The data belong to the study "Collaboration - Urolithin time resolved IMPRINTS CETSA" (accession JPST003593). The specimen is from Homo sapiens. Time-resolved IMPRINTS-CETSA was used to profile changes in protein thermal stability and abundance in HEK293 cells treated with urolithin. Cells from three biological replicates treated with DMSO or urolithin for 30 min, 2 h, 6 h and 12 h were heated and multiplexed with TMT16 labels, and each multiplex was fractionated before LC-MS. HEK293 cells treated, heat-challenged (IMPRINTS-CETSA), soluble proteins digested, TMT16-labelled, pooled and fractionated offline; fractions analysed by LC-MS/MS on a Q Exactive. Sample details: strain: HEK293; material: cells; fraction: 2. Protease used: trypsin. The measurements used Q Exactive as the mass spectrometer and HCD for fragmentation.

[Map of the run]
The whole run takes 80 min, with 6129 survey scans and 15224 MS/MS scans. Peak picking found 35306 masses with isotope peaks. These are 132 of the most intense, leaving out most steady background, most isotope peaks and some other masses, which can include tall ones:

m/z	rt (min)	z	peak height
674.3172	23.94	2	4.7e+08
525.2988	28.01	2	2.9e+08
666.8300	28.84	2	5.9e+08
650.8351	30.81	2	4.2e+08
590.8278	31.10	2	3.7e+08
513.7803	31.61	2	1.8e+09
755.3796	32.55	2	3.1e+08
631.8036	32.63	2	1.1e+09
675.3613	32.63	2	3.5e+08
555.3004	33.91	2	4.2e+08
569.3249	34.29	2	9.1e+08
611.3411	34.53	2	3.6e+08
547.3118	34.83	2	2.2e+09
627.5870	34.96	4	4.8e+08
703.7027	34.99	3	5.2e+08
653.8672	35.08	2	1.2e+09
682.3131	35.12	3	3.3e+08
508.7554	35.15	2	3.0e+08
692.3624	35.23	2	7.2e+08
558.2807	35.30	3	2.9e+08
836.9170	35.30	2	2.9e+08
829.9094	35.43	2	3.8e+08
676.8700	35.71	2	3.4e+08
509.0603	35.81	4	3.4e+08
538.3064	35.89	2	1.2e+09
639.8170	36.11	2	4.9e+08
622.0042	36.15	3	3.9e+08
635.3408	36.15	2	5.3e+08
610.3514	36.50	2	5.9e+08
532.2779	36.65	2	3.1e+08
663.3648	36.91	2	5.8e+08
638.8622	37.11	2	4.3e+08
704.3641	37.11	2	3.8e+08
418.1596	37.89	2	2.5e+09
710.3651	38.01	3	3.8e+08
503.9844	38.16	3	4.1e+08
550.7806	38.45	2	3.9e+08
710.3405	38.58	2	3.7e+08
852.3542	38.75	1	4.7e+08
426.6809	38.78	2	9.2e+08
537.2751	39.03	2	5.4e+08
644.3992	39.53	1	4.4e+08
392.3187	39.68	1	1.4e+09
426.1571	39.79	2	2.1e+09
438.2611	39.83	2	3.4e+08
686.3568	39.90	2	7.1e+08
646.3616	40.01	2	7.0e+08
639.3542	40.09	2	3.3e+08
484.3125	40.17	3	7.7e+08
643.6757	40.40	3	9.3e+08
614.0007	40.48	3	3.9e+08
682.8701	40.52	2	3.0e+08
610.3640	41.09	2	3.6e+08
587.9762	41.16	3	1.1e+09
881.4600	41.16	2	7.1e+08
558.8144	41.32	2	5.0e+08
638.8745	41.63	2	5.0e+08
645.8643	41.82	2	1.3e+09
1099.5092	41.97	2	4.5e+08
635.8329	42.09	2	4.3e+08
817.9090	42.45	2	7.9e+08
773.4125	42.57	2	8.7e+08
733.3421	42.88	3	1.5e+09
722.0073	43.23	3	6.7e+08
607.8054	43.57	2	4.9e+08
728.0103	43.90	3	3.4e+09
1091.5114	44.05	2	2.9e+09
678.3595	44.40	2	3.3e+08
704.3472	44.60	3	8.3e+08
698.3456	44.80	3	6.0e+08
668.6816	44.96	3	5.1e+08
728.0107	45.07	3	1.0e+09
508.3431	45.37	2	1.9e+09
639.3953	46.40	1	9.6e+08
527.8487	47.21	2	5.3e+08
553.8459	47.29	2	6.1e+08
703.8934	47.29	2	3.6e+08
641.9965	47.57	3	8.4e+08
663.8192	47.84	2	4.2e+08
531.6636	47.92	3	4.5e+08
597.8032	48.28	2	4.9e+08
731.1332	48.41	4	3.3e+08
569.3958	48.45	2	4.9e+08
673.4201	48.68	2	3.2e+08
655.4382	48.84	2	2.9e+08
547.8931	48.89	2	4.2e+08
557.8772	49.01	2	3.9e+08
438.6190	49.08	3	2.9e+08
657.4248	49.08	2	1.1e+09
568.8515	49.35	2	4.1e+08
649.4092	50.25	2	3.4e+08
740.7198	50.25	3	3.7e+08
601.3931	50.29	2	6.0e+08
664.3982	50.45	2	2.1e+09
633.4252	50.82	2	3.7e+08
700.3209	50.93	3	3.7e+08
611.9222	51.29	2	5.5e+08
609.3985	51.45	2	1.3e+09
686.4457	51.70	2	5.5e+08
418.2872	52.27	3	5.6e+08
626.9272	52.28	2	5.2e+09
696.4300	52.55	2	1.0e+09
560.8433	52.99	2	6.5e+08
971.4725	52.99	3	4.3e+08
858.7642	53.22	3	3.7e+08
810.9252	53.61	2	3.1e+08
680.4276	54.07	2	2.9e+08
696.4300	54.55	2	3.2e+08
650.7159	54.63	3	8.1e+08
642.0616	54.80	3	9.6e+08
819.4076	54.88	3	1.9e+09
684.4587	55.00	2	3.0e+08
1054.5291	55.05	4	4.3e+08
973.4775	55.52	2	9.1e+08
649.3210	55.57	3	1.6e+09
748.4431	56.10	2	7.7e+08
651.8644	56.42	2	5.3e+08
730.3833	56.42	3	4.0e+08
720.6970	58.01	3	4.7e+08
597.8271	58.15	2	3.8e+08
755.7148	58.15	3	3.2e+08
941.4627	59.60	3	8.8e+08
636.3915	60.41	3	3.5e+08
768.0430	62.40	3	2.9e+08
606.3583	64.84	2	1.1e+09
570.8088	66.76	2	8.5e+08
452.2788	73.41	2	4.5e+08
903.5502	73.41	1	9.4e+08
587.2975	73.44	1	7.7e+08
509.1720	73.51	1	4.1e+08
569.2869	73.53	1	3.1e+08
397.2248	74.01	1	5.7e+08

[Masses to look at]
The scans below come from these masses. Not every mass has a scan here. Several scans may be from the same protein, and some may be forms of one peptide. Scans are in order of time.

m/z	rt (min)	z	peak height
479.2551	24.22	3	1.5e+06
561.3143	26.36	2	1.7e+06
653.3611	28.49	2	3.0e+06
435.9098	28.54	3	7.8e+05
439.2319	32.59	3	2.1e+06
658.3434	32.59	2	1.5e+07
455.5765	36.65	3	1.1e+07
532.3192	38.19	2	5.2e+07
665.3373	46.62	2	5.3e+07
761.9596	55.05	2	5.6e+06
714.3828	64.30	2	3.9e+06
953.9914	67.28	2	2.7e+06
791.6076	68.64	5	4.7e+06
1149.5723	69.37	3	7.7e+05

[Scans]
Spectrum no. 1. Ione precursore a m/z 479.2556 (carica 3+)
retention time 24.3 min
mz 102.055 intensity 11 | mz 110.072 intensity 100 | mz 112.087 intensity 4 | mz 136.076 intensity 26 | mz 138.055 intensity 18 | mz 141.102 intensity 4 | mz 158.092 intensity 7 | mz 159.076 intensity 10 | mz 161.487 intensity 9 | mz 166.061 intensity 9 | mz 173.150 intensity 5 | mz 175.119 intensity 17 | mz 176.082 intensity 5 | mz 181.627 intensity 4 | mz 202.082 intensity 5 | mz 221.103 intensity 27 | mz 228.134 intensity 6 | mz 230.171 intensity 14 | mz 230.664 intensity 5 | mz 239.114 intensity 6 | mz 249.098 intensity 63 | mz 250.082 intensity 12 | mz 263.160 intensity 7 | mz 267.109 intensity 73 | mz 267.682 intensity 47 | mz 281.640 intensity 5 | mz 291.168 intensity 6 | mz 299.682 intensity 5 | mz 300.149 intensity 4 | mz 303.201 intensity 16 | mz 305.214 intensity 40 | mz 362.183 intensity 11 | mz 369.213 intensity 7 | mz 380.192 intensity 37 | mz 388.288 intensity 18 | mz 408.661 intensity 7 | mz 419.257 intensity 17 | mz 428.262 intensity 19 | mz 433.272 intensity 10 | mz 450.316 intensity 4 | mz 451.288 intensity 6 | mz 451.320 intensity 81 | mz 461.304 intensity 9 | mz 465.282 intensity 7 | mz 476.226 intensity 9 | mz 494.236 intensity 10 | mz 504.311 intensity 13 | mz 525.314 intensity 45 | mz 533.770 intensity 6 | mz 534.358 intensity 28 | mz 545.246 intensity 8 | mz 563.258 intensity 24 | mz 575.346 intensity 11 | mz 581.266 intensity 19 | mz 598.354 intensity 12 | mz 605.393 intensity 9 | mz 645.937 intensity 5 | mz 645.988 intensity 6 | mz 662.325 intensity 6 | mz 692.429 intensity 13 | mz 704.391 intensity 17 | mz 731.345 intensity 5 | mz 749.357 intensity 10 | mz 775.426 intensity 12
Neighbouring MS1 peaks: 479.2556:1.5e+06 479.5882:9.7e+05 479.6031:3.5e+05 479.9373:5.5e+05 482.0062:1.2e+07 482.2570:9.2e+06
Suggested sequence: EHINSVSAM(ox)K(tmtpro)
Confidence: near certain
Alternative assignments: none in contention
Peaks accounted for: 451.320 (y1); 598.354 (y2); 299.682 (y2(2+)); 267.109 (b2); 380.192 (b3); 494.236 (b4); 581.266 (b5); 534.358 (y2-64); 267.682 (y2-64(2+)); 291.168 (y2-17(2+)); 605.393 (y3-64); 692.429 (y4-64); 249.098 (b2-18); 362.183 (b3-18); 476.226 (b4-18); 563.258 (b5-18); 662.325 (b6-18); 749.357 (b7-18); 102.055 (a1); 239.114 (a2); 159.076 (SA internal); 202.082 (NS internal); 228.134 (IN internal); 110.072 (imm H); 305.214 (intact tag)

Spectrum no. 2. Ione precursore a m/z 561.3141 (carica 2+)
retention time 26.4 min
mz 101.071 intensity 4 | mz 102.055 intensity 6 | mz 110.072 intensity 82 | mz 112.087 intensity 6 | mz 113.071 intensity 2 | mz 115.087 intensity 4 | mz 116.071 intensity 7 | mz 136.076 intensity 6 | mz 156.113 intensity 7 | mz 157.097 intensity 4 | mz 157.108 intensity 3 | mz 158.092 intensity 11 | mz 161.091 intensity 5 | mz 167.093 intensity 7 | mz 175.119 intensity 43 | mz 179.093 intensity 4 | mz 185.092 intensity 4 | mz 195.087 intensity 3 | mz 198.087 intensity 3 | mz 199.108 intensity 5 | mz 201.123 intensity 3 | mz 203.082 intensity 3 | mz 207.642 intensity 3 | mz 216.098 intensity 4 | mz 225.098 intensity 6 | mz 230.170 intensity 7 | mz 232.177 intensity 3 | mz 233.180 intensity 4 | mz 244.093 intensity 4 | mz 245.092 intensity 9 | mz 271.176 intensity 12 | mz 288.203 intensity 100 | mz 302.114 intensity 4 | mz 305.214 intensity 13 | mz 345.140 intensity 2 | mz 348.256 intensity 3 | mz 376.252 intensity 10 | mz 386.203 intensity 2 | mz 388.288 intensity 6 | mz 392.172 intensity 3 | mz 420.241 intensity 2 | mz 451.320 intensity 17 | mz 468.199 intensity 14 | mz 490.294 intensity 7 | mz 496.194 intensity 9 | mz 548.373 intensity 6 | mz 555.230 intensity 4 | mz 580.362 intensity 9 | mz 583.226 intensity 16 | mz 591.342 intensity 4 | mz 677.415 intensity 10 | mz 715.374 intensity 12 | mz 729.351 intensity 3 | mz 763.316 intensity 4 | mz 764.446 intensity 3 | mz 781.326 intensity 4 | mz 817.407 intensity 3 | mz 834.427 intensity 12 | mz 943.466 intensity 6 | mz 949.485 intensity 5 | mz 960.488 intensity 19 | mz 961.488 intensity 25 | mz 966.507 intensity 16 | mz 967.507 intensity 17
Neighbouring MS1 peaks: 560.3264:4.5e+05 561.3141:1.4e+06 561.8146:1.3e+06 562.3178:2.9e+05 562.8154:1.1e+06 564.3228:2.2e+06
Suggested sequence: (tmtpro)-ANTQDLR
Confidence: near certain
Alternative assignments: none in contention
Peaks accounted for: 175.119 (y1); 288.203 (y2); 376.252 (b1); 490.294 (b2); 591.342 (b3); 834.427 (b5); 157.108 (y1-18); 158.092 (y1-17); 271.176 (y2-17); 386.203 (y3-17); 729.351 (y6-17); 817.407 (b5-17); 348.256 (a1); 345.140 (TQD internal); 101.071 (imm Q); 112.087 (imm R-17); 305.214 (intact tag)

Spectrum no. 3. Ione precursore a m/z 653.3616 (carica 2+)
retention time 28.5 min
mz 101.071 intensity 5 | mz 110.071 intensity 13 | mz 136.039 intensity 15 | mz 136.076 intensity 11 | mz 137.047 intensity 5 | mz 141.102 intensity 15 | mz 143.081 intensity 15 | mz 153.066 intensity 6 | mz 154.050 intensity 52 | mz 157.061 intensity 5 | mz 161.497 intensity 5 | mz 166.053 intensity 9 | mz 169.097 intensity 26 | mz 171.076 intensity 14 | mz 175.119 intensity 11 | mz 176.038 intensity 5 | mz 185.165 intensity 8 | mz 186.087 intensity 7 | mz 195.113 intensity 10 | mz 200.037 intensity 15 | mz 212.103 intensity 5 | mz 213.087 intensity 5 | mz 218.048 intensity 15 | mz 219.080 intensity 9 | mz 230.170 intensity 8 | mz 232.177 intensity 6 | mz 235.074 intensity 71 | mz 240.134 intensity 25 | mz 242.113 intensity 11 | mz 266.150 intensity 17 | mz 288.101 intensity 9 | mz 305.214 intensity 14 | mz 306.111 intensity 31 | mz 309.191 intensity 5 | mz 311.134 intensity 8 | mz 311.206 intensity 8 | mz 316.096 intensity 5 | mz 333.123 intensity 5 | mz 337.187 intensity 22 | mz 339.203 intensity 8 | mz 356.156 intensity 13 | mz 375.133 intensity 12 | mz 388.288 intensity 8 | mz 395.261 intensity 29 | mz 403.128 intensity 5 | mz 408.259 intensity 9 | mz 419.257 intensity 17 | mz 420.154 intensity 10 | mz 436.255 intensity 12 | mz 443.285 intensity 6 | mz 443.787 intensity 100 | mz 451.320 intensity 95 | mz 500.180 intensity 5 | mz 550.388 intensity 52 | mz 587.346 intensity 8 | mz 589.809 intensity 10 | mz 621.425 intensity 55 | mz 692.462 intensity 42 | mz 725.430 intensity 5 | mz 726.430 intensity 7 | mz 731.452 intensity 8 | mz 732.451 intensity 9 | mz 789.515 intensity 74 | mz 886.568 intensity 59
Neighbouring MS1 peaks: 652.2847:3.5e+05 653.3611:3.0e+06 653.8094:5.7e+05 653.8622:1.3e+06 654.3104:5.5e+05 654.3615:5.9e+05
Suggested sequence: SM(ox)ANPPAAVK(tmtpro)
Confidence: near certain
Alternative assignments: none in contention
Peaks accounted for: 451.320 (y1); 550.388 (y2); 621.425 (y3); 692.462 (y4); 789.515 (y5); 395.261 (y5(2+)); 886.568 (y6); 443.787 (y6(2+)); 235.074 (b2); 306.111 (b3); 420.154 (b4); 171.076 (b2-64); 242.113 (b3-64); 288.101 (b3-18); 356.156 (b4-64); 403.128 (b4-17); 500.180 (b5-17); 141.102 (PA-28 internal); 143.081 (AA internal); 169.097 (PA internal); 186.087 (AN internal); 195.113 (PP internal); 212.103 (NP internal); 219.080 (M(ox)A internal); 240.134 (PAA internal); 266.150 (PPA internal); 333.123 (M(ox)AN internal); 337.187 (PPAA internal); 339.203 (PAAV internal); 436.255 (PPAAV internal); 305.214 (intact tag)

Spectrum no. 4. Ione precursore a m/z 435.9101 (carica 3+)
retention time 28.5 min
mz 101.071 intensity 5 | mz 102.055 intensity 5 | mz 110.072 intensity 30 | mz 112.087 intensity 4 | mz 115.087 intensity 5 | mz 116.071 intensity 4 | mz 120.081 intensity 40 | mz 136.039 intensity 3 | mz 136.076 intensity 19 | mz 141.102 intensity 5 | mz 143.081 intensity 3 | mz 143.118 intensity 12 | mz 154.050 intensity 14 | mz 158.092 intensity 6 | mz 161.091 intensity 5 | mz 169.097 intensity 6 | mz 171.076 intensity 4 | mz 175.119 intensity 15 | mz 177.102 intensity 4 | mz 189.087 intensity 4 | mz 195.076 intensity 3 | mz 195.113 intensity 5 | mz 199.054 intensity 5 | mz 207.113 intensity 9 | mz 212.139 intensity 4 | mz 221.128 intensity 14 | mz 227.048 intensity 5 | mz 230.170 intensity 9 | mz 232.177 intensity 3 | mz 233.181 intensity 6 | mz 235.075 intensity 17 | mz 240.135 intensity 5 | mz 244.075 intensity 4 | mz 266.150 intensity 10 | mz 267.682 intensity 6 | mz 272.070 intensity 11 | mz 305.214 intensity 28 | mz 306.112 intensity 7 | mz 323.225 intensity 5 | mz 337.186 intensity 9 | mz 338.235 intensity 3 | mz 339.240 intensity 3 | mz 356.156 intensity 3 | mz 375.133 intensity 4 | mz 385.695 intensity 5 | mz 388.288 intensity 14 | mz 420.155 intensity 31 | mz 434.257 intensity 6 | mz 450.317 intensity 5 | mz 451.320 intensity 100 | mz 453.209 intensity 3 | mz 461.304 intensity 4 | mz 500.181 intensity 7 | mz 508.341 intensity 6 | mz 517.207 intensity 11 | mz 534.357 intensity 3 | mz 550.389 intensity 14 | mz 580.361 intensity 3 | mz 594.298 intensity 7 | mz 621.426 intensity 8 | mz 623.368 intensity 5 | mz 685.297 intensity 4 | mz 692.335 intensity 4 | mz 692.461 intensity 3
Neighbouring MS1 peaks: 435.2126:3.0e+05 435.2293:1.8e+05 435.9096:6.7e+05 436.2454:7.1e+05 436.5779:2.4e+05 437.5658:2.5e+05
Same neutral mass as scan 3, at another charge and at about the same time. Shared peaks include scan 3's b2, b3, b4, y1, y2, y3 and y4.
Suggested sequence: SM(ox)ANPPAAVK(tmtpro)
Confidence: near certain
Alternative assignments: none in contention
Peaks accounted for: 451.320 (y1); 550.389 (y2); 621.426 (y3); 692.461 (y4); 235.075 (b2); 306.112 (b3); 420.155 (b4); 517.207 (b5); 685.297 (b7); 171.076 (b2-64); 356.156 (b4-64); 453.209 (b5-64); 500.181 (b5-17); 692.335 (b8-64); 240.135 (PAA internal); 266.150 (PPA internal); 337.186 (PPAA internal); 305.214 (intact tag)

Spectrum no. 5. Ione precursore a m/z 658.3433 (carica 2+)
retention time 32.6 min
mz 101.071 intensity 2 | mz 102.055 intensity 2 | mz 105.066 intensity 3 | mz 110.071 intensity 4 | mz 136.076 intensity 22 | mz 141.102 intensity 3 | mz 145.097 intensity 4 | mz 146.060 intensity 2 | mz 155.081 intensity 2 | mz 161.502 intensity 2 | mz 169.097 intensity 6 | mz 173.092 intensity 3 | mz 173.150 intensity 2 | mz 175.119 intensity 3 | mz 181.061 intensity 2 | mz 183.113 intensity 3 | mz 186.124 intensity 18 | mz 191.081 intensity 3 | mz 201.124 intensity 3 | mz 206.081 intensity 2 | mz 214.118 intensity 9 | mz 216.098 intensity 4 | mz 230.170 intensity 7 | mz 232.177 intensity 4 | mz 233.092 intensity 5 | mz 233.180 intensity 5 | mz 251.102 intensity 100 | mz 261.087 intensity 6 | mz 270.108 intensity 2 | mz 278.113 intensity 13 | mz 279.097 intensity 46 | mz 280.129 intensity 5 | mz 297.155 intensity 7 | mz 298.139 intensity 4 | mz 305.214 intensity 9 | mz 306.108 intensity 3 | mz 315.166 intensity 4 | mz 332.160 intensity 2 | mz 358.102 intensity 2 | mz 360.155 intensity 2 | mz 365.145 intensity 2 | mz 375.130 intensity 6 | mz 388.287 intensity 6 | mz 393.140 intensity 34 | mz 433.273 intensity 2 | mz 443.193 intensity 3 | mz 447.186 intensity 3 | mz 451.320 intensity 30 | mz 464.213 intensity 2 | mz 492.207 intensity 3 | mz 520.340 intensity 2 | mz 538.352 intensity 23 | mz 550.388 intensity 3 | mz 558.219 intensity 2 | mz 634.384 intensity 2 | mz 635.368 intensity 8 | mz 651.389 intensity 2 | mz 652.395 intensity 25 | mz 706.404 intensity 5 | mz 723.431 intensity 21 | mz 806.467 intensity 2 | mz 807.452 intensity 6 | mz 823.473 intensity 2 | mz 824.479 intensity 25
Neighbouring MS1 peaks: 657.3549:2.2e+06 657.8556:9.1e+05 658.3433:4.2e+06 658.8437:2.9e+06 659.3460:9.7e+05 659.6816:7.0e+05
Suggested sequence: DYNVTANSK(tmtpro)
Confidence: near certain
Alternative assignments: none in contention
Peaks accounted for: 451.320 (y1); 538.352 (y2); 652.395 (y3); 723.431 (y4); 824.479 (y5); 279.097 (b2); 393.140 (b3); 492.207 (b4); 520.340 (y2-18); 634.384 (y3-18); 635.368 (y3-17); 706.404 (y4-17); 806.467 (y5-18); 807.452 (y5-17); 261.087 (b2-18); 375.130 (b3-18); 251.102 (a2); 365.145 (a3); 464.213 (a4); 145.097 (TA-28 internal); 155.081 (TA-18 internal); 173.092 (TA internal); 183.113 (VT-18 internal); 186.124 (NV-28 internal); 201.124 (VT internal); 214.118 (NV internal); 278.113 (YN internal); 297.155 (NVT-18 internal); 315.166 (NVT internal); 136.076 (imm Y); 305.214 (intact tag)

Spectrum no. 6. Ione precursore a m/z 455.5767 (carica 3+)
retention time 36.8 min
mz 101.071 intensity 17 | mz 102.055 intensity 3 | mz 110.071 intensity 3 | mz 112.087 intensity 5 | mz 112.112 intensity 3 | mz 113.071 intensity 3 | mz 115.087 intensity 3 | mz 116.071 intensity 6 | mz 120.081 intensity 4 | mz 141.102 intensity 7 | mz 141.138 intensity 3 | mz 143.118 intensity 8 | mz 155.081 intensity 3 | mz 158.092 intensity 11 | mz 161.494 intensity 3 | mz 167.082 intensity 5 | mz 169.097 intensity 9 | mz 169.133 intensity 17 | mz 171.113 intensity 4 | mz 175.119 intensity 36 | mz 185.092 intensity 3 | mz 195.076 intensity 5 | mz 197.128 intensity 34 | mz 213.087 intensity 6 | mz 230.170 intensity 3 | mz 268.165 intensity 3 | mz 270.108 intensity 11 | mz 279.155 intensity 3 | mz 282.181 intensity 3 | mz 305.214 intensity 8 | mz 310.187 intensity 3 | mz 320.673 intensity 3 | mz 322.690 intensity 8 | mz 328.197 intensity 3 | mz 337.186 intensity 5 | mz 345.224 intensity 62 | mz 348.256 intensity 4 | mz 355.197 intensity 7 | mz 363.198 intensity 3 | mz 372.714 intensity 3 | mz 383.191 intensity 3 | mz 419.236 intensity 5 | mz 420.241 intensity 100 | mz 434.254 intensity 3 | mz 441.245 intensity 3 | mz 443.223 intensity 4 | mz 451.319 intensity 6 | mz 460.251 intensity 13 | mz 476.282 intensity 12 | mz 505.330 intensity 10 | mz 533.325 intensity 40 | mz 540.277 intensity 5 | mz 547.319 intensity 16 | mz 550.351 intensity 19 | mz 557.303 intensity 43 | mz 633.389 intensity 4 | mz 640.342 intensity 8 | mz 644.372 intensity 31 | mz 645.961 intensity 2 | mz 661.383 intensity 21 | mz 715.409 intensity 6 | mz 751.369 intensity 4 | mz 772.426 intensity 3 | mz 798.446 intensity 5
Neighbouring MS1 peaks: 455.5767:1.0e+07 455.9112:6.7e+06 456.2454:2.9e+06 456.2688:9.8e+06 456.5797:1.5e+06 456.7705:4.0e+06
Suggested sequence: (tmtpro)-DIQM(ox)PDGIR
Confidence: near certain
Alternative assignments: none in contention
Peaks accounted for: 175.119 (y1); 345.224 (y3); 460.251 (y4); 557.303 (y5); 279.155 (y5(2+)); 420.241 (b1); 533.325 (b2); 661.383 (b3); 158.092 (y1-17); 328.197 (y3-17); 443.223 (y4-17); 540.277 (y5-17); 640.342 (y6-64); 505.330 (a2); 633.389 (a3); 143.118 (GI-28 internal); 171.113 (GI internal); 185.092 (PD-28 internal); 213.087 (PD internal); 270.108 (PDG internal); 383.191 (PDGI internal); 101.071 (imm Q); 112.087 (imm R-17); 305.214 (intact tag)

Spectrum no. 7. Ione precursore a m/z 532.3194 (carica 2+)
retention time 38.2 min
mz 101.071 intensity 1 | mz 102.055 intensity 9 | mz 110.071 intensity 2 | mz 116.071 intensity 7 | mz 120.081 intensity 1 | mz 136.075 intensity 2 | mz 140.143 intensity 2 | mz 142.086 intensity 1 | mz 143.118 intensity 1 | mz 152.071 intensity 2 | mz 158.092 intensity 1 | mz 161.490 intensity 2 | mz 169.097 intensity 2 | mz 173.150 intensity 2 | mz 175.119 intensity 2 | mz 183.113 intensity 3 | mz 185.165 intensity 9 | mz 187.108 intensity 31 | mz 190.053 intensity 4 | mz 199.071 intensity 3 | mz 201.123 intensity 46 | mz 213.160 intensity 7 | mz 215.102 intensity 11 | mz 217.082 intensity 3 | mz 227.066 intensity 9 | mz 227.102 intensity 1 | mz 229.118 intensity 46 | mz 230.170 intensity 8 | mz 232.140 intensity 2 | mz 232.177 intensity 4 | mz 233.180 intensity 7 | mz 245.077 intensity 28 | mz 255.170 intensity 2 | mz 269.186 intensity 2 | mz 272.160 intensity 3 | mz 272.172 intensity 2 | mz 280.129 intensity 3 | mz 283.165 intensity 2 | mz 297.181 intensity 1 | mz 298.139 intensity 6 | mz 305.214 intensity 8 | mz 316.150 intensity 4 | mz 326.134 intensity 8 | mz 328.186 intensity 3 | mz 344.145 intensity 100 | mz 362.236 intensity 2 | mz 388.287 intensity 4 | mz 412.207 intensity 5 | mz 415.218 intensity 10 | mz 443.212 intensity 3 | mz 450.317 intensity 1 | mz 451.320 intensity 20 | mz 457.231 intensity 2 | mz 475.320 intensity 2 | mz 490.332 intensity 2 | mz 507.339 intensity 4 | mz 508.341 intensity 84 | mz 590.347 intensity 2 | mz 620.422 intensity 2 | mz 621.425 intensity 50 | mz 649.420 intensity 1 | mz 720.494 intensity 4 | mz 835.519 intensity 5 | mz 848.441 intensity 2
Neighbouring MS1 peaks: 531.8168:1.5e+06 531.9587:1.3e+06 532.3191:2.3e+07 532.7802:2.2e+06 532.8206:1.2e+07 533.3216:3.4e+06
Suggested sequence: VEDVLGK(tmtpro)
Confidence: very likely
Alternative assignments: none in contention
Peaks accounted for: 451.320 (y1); 508.341 (y2); 621.425 (y3); 720.494 (y4); 835.519 (y5); 229.118 (b2); 344.145 (b3); 443.212 (b4); 490.332 (y2-18); 326.134 (b3-18); 201.123 (a2); 316.150 (a3); 415.218 (a4); 185.165 (VL-28 internal); 187.108 (DV-28 internal); 213.160 (VL internal); 215.102 (DV internal); 217.082 (ED-28 internal); 227.066 (ED-18 internal); 245.077 (ED internal); 328.186 (DVL internal); 457.231 (EDVL internal); 102.055 (imm E); 305.214 (intact tag)

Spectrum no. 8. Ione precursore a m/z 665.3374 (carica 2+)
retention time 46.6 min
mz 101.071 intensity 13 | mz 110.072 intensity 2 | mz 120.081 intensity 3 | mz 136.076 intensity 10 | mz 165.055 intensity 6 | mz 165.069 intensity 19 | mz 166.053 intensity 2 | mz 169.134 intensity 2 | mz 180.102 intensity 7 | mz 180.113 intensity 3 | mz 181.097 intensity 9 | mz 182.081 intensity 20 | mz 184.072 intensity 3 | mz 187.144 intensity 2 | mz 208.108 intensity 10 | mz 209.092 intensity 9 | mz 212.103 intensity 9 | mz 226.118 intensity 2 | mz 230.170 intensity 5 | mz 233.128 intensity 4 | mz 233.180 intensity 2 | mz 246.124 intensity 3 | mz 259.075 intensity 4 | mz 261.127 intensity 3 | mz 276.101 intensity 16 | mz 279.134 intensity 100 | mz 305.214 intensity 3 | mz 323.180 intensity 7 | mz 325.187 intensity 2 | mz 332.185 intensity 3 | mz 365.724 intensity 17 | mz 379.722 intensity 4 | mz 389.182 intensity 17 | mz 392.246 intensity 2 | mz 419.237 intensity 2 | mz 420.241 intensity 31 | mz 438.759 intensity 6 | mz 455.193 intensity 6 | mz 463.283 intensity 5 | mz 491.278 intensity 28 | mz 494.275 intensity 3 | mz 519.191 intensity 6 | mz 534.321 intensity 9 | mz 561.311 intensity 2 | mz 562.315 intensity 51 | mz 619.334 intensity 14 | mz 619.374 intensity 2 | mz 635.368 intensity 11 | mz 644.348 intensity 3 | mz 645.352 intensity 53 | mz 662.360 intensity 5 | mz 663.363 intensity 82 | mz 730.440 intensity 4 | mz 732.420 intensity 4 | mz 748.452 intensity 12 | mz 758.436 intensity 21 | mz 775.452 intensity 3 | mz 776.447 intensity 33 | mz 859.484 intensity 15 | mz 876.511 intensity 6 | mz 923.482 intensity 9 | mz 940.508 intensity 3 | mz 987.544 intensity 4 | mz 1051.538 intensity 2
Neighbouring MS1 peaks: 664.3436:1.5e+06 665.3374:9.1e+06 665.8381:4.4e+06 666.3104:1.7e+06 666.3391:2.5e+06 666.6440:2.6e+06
Suggested sequence: (tmtpro)-DAATIM(ox)QPY
Confidence: near certain
Alternative assignments: none in contention
Peaks accounted for: 182.081 (y1); 279.134 (y2); 420.241 (b1); 491.278 (b2); 562.315 (b3); 663.363 (b4); 776.447 (b5); 923.482 (b6); 1051.538 (b7); 389.182 (y3-18); 645.352 (b4-18); 758.436 (b5-18); 859.484 (b6-64); 987.544 (b7-64); 392.246 (a1); 463.283 (a2); 534.321 (a3); 635.368 (a4); 748.452 (a5); 226.118 (QP internal); 261.127 (IM(ox) internal); 276.101 (M(ox)Q internal); 101.071 (imm Q); 136.076 (imm Y); 305.214 (intact tag)

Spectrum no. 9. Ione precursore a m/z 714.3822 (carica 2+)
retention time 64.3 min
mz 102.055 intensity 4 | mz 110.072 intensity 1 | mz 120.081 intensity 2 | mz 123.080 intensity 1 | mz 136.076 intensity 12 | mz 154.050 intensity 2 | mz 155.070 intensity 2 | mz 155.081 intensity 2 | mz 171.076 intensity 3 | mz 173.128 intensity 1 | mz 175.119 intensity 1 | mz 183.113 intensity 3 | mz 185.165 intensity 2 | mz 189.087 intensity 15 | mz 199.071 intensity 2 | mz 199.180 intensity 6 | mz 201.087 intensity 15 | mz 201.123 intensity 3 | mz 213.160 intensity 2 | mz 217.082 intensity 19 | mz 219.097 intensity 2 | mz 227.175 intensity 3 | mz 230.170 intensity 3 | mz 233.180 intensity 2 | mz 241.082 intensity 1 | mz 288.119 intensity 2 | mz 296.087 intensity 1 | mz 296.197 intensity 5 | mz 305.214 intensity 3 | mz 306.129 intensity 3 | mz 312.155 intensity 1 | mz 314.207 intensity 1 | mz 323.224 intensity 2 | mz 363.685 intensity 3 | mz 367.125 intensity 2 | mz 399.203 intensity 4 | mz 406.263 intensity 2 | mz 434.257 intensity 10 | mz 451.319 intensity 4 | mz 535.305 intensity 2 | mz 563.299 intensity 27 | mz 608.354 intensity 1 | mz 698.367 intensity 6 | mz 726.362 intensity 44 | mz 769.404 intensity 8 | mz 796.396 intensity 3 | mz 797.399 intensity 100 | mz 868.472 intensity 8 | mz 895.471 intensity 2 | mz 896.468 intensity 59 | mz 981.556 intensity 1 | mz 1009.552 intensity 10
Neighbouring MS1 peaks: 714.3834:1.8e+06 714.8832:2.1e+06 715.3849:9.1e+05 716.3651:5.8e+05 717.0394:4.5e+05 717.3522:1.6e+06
Suggested sequence: (tmtpro)-EEYAVLISEA
Confidence: near certain
Alternative assignments: none in contention
Peaks accounted for: 219.097 (y2); 306.129 (y3); 434.257 (b1); 563.299 (b2); 726.362 (b3); 797.399 (b4); 896.468 (b5); 1009.552 (b6); 201.087 (y2-18); 288.119 (y3-18); 406.263 (a1); 535.305 (a2); 698.367 (a3); 769.404 (a4); 868.472 (a5); 981.556 (a6); 173.128 (IS-28 internal); 183.113 (IS-18 internal); 185.165 (VL-28 internal); 189.087 (SE-28 internal); 199.071 (SE-18 internal); 199.180 (LI-28 internal); 201.123 (IS internal); 213.160 (VL internal); 217.082 (SE internal); 227.175 (LI internal); 296.197 (LIS-18 internal); 314.207 (LIS internal); 102.055 (imm E); 136.076 (imm Y); 305.214 (intact tag)

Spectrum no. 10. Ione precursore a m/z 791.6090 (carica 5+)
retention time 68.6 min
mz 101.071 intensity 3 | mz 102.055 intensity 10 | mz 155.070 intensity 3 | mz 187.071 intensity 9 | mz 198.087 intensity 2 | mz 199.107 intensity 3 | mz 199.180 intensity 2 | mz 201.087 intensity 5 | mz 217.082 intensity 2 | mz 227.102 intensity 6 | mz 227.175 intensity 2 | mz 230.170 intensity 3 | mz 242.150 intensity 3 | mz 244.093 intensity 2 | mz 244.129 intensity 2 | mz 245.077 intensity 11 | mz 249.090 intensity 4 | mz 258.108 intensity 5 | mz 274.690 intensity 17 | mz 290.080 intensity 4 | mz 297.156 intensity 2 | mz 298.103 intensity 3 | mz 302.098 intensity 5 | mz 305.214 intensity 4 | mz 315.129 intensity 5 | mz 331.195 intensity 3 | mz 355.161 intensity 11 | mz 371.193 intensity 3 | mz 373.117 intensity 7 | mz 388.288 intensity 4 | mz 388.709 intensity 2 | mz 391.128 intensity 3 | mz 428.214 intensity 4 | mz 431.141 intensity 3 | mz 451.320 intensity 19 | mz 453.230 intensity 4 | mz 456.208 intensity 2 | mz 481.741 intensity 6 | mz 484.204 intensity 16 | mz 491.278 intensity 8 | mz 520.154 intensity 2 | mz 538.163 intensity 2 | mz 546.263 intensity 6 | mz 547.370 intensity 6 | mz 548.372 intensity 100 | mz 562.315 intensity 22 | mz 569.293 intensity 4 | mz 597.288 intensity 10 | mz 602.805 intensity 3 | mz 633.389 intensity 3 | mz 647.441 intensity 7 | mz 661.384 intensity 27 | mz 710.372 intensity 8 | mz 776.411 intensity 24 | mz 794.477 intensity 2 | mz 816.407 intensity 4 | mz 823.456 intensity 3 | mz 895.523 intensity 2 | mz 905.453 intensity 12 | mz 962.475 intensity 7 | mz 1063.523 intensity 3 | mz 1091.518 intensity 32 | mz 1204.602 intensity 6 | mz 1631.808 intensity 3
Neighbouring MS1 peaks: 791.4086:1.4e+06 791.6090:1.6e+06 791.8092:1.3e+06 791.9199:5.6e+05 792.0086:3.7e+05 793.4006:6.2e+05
Suggested sequence: (tmtpro)-GEAVDEGEIAENLPEQEILIQSVC(cam)ETM(ox)VPK(tmtpro) at M+2
Confidence: very likely
Alternative assignments: none in contention
Peaks accounted for: 451.320 (y1); 548.372 (y2); 274.690 (y2(2+)); 647.441 (y3); 794.477 (y4); 895.523 (y5); 491.278 (b2); 562.315 (b3); 661.384 (b4); 776.411 (b5); 905.453 (b6); 962.475 (b7); 1091.518 (b8); 1204.602 (b9); 1631.808 (b13); 633.389 (a4); 1063.523 (a8); 187.071 (EG internal); 199.107 (PE-28 internal); 199.180 (IL-28 internal); 201.087 (EA internal); 217.082 (DE-28 internal); 227.102 (PE internal); 227.175 (IL internal); 242.150 (IQ internal); 244.093 (EN internal); 245.077 (DE internal); 249.090 (TM(ox) internal); 258.108 (EQ internal); 290.080 (C(cam)E internal); 302.098 (DEG internal); 315.129 (AEN internal); 355.161 (PEQ internal); 371.193 (QEI internal); 373.117 (C(cam)ET-18 internal); 391.128 (C(cam)ET internal); 428.214 (IAEN internal); 431.141 (DEGE internal); 484.204 (PEQE internal); 538.163 (C(cam)ETM(ox) internal); 597.288 (PEQEI internal); 710.372 (PEQEIL internal); 101.071 (imm Q); 102.055 (imm E); 305.214 (intact tag)

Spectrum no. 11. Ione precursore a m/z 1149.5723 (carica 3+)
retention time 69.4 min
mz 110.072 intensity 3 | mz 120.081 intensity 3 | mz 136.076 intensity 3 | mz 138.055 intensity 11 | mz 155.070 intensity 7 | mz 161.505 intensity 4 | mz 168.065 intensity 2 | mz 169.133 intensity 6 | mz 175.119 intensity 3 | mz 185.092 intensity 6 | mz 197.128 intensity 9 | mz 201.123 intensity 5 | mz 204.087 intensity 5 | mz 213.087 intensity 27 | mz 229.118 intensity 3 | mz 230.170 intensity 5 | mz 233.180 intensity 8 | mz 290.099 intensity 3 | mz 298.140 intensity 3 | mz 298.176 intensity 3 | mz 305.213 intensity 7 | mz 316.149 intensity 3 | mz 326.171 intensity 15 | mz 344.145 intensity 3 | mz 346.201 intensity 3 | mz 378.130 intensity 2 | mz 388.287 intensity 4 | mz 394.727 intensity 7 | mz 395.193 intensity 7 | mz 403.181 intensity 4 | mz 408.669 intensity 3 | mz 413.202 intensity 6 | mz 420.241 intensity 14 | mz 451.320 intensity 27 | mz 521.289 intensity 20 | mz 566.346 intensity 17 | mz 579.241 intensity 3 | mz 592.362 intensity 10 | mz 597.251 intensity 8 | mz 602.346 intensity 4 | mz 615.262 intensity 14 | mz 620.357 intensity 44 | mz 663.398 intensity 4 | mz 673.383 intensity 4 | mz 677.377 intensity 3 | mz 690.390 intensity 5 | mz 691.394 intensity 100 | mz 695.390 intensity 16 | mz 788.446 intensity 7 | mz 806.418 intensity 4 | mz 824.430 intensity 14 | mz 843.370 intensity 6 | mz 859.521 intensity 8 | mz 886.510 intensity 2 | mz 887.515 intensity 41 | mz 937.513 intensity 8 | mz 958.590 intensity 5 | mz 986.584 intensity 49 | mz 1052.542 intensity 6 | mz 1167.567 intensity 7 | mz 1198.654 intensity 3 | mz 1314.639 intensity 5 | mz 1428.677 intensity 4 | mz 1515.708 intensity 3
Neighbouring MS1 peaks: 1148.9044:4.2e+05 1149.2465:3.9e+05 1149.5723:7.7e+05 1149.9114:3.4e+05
Suggested sequence: (tmtpro)-DTVAPVVPDLSSDIDTSNFDDLEEDK(tmtpro) at M+2
Confidence: near certain
Alternative assignments: none in contention
Peaks accounted for: 451.320 (y1); 566.346 (y2); 695.390 (y3); 824.430 (y4); 937.513 (y5); 1052.542 (y6); 1167.567 (y7); 1314.639 (y8); 1428.677 (y9); 1515.708 (y10); 420.241 (b1); 521.289 (b2); 620.357 (b3); 691.394 (b4); 788.446 (b5); 887.515 (b6); 986.584 (b7); 1198.654 (b9); 677.377 (y3-18); 806.418 (y4-18); 602.346 (b3-18); 673.383 (b4-18); 592.362 (a3); 663.398 (a4); 859.521 (a6); 958.590 (a7); 169.133 (PV-28 internal); 185.092 (PD-28 internal); 197.128 (PV internal); 201.123 (TV internal); 213.087 (PD internal); 229.118 (DL internal); 290.099 (SSD internal); 298.140 (DLS-18 internal); 316.149 (DLS internal); 326.171 (PDL internal); 344.145 (DID internal); 378.130 (FDD internal); 403.181 (DLSS internal); 413.202 (PDLS internal); 615.262 (PDLSSD internal); 120.081 (imm F); 305.213 (intact tag)

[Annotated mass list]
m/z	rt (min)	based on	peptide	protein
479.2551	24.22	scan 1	EHINSVSAM(ox)K(tmtpro)	DYNC1H1
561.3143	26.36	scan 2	(tmtpro)-ANTQDLR	ROCK1
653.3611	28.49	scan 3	SM(ox)ANPPAAVK(tmtpro)	DYNC1H1
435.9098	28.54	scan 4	SM(ox)ANPPAAVK(tmtpro)	DYNC1H1
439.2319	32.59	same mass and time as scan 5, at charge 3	DYNVTANSK(tmtpro)	LDHA
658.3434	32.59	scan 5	DYNVTANSK(tmtpro)	LDHA
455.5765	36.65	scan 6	(tmtpro)-DIQM(ox)PDGIR	DYNC1H1
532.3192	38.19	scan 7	VEDVLGK(tmtpro)	DYNC1H1
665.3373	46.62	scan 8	(tmtpro)-DAATIM(ox)QPY	DYNC1H1
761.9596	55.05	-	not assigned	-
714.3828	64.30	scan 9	(tmtpro)-EEYAVLISEA	DYNC1H1
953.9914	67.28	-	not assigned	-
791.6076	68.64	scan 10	(tmtpro)-GEAVDEGEIAENLPEQEILIQSVC(cam)ETM(ox)VPK(tmtpro) at M+2	DYNC1H1
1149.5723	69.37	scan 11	(tmtpro)-DTVAPVVPDLSSDIDTSNFDDLEEDK(tmtpro) at M+2	ROCK1

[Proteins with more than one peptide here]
- Scans 1, 3, 4, 6, 7, 8, 9 and 10: 7 peptides of Cytoplasmic dynein 1 heavy chain 1 (DYNC1H1, Q14204). These scans cover residues 665-671, 1499-1508, 2119-2148, 2418-2426, 3309-3318, 3449-3458 and 4293-4301 of its 4646 residues.
- Scans 2 and 11: 2 peptides of Rho-associated protein kinase 1 (ROCK1, Q13464). These scans cover residues 350-375 and 1022-1028 of its 1354 residues.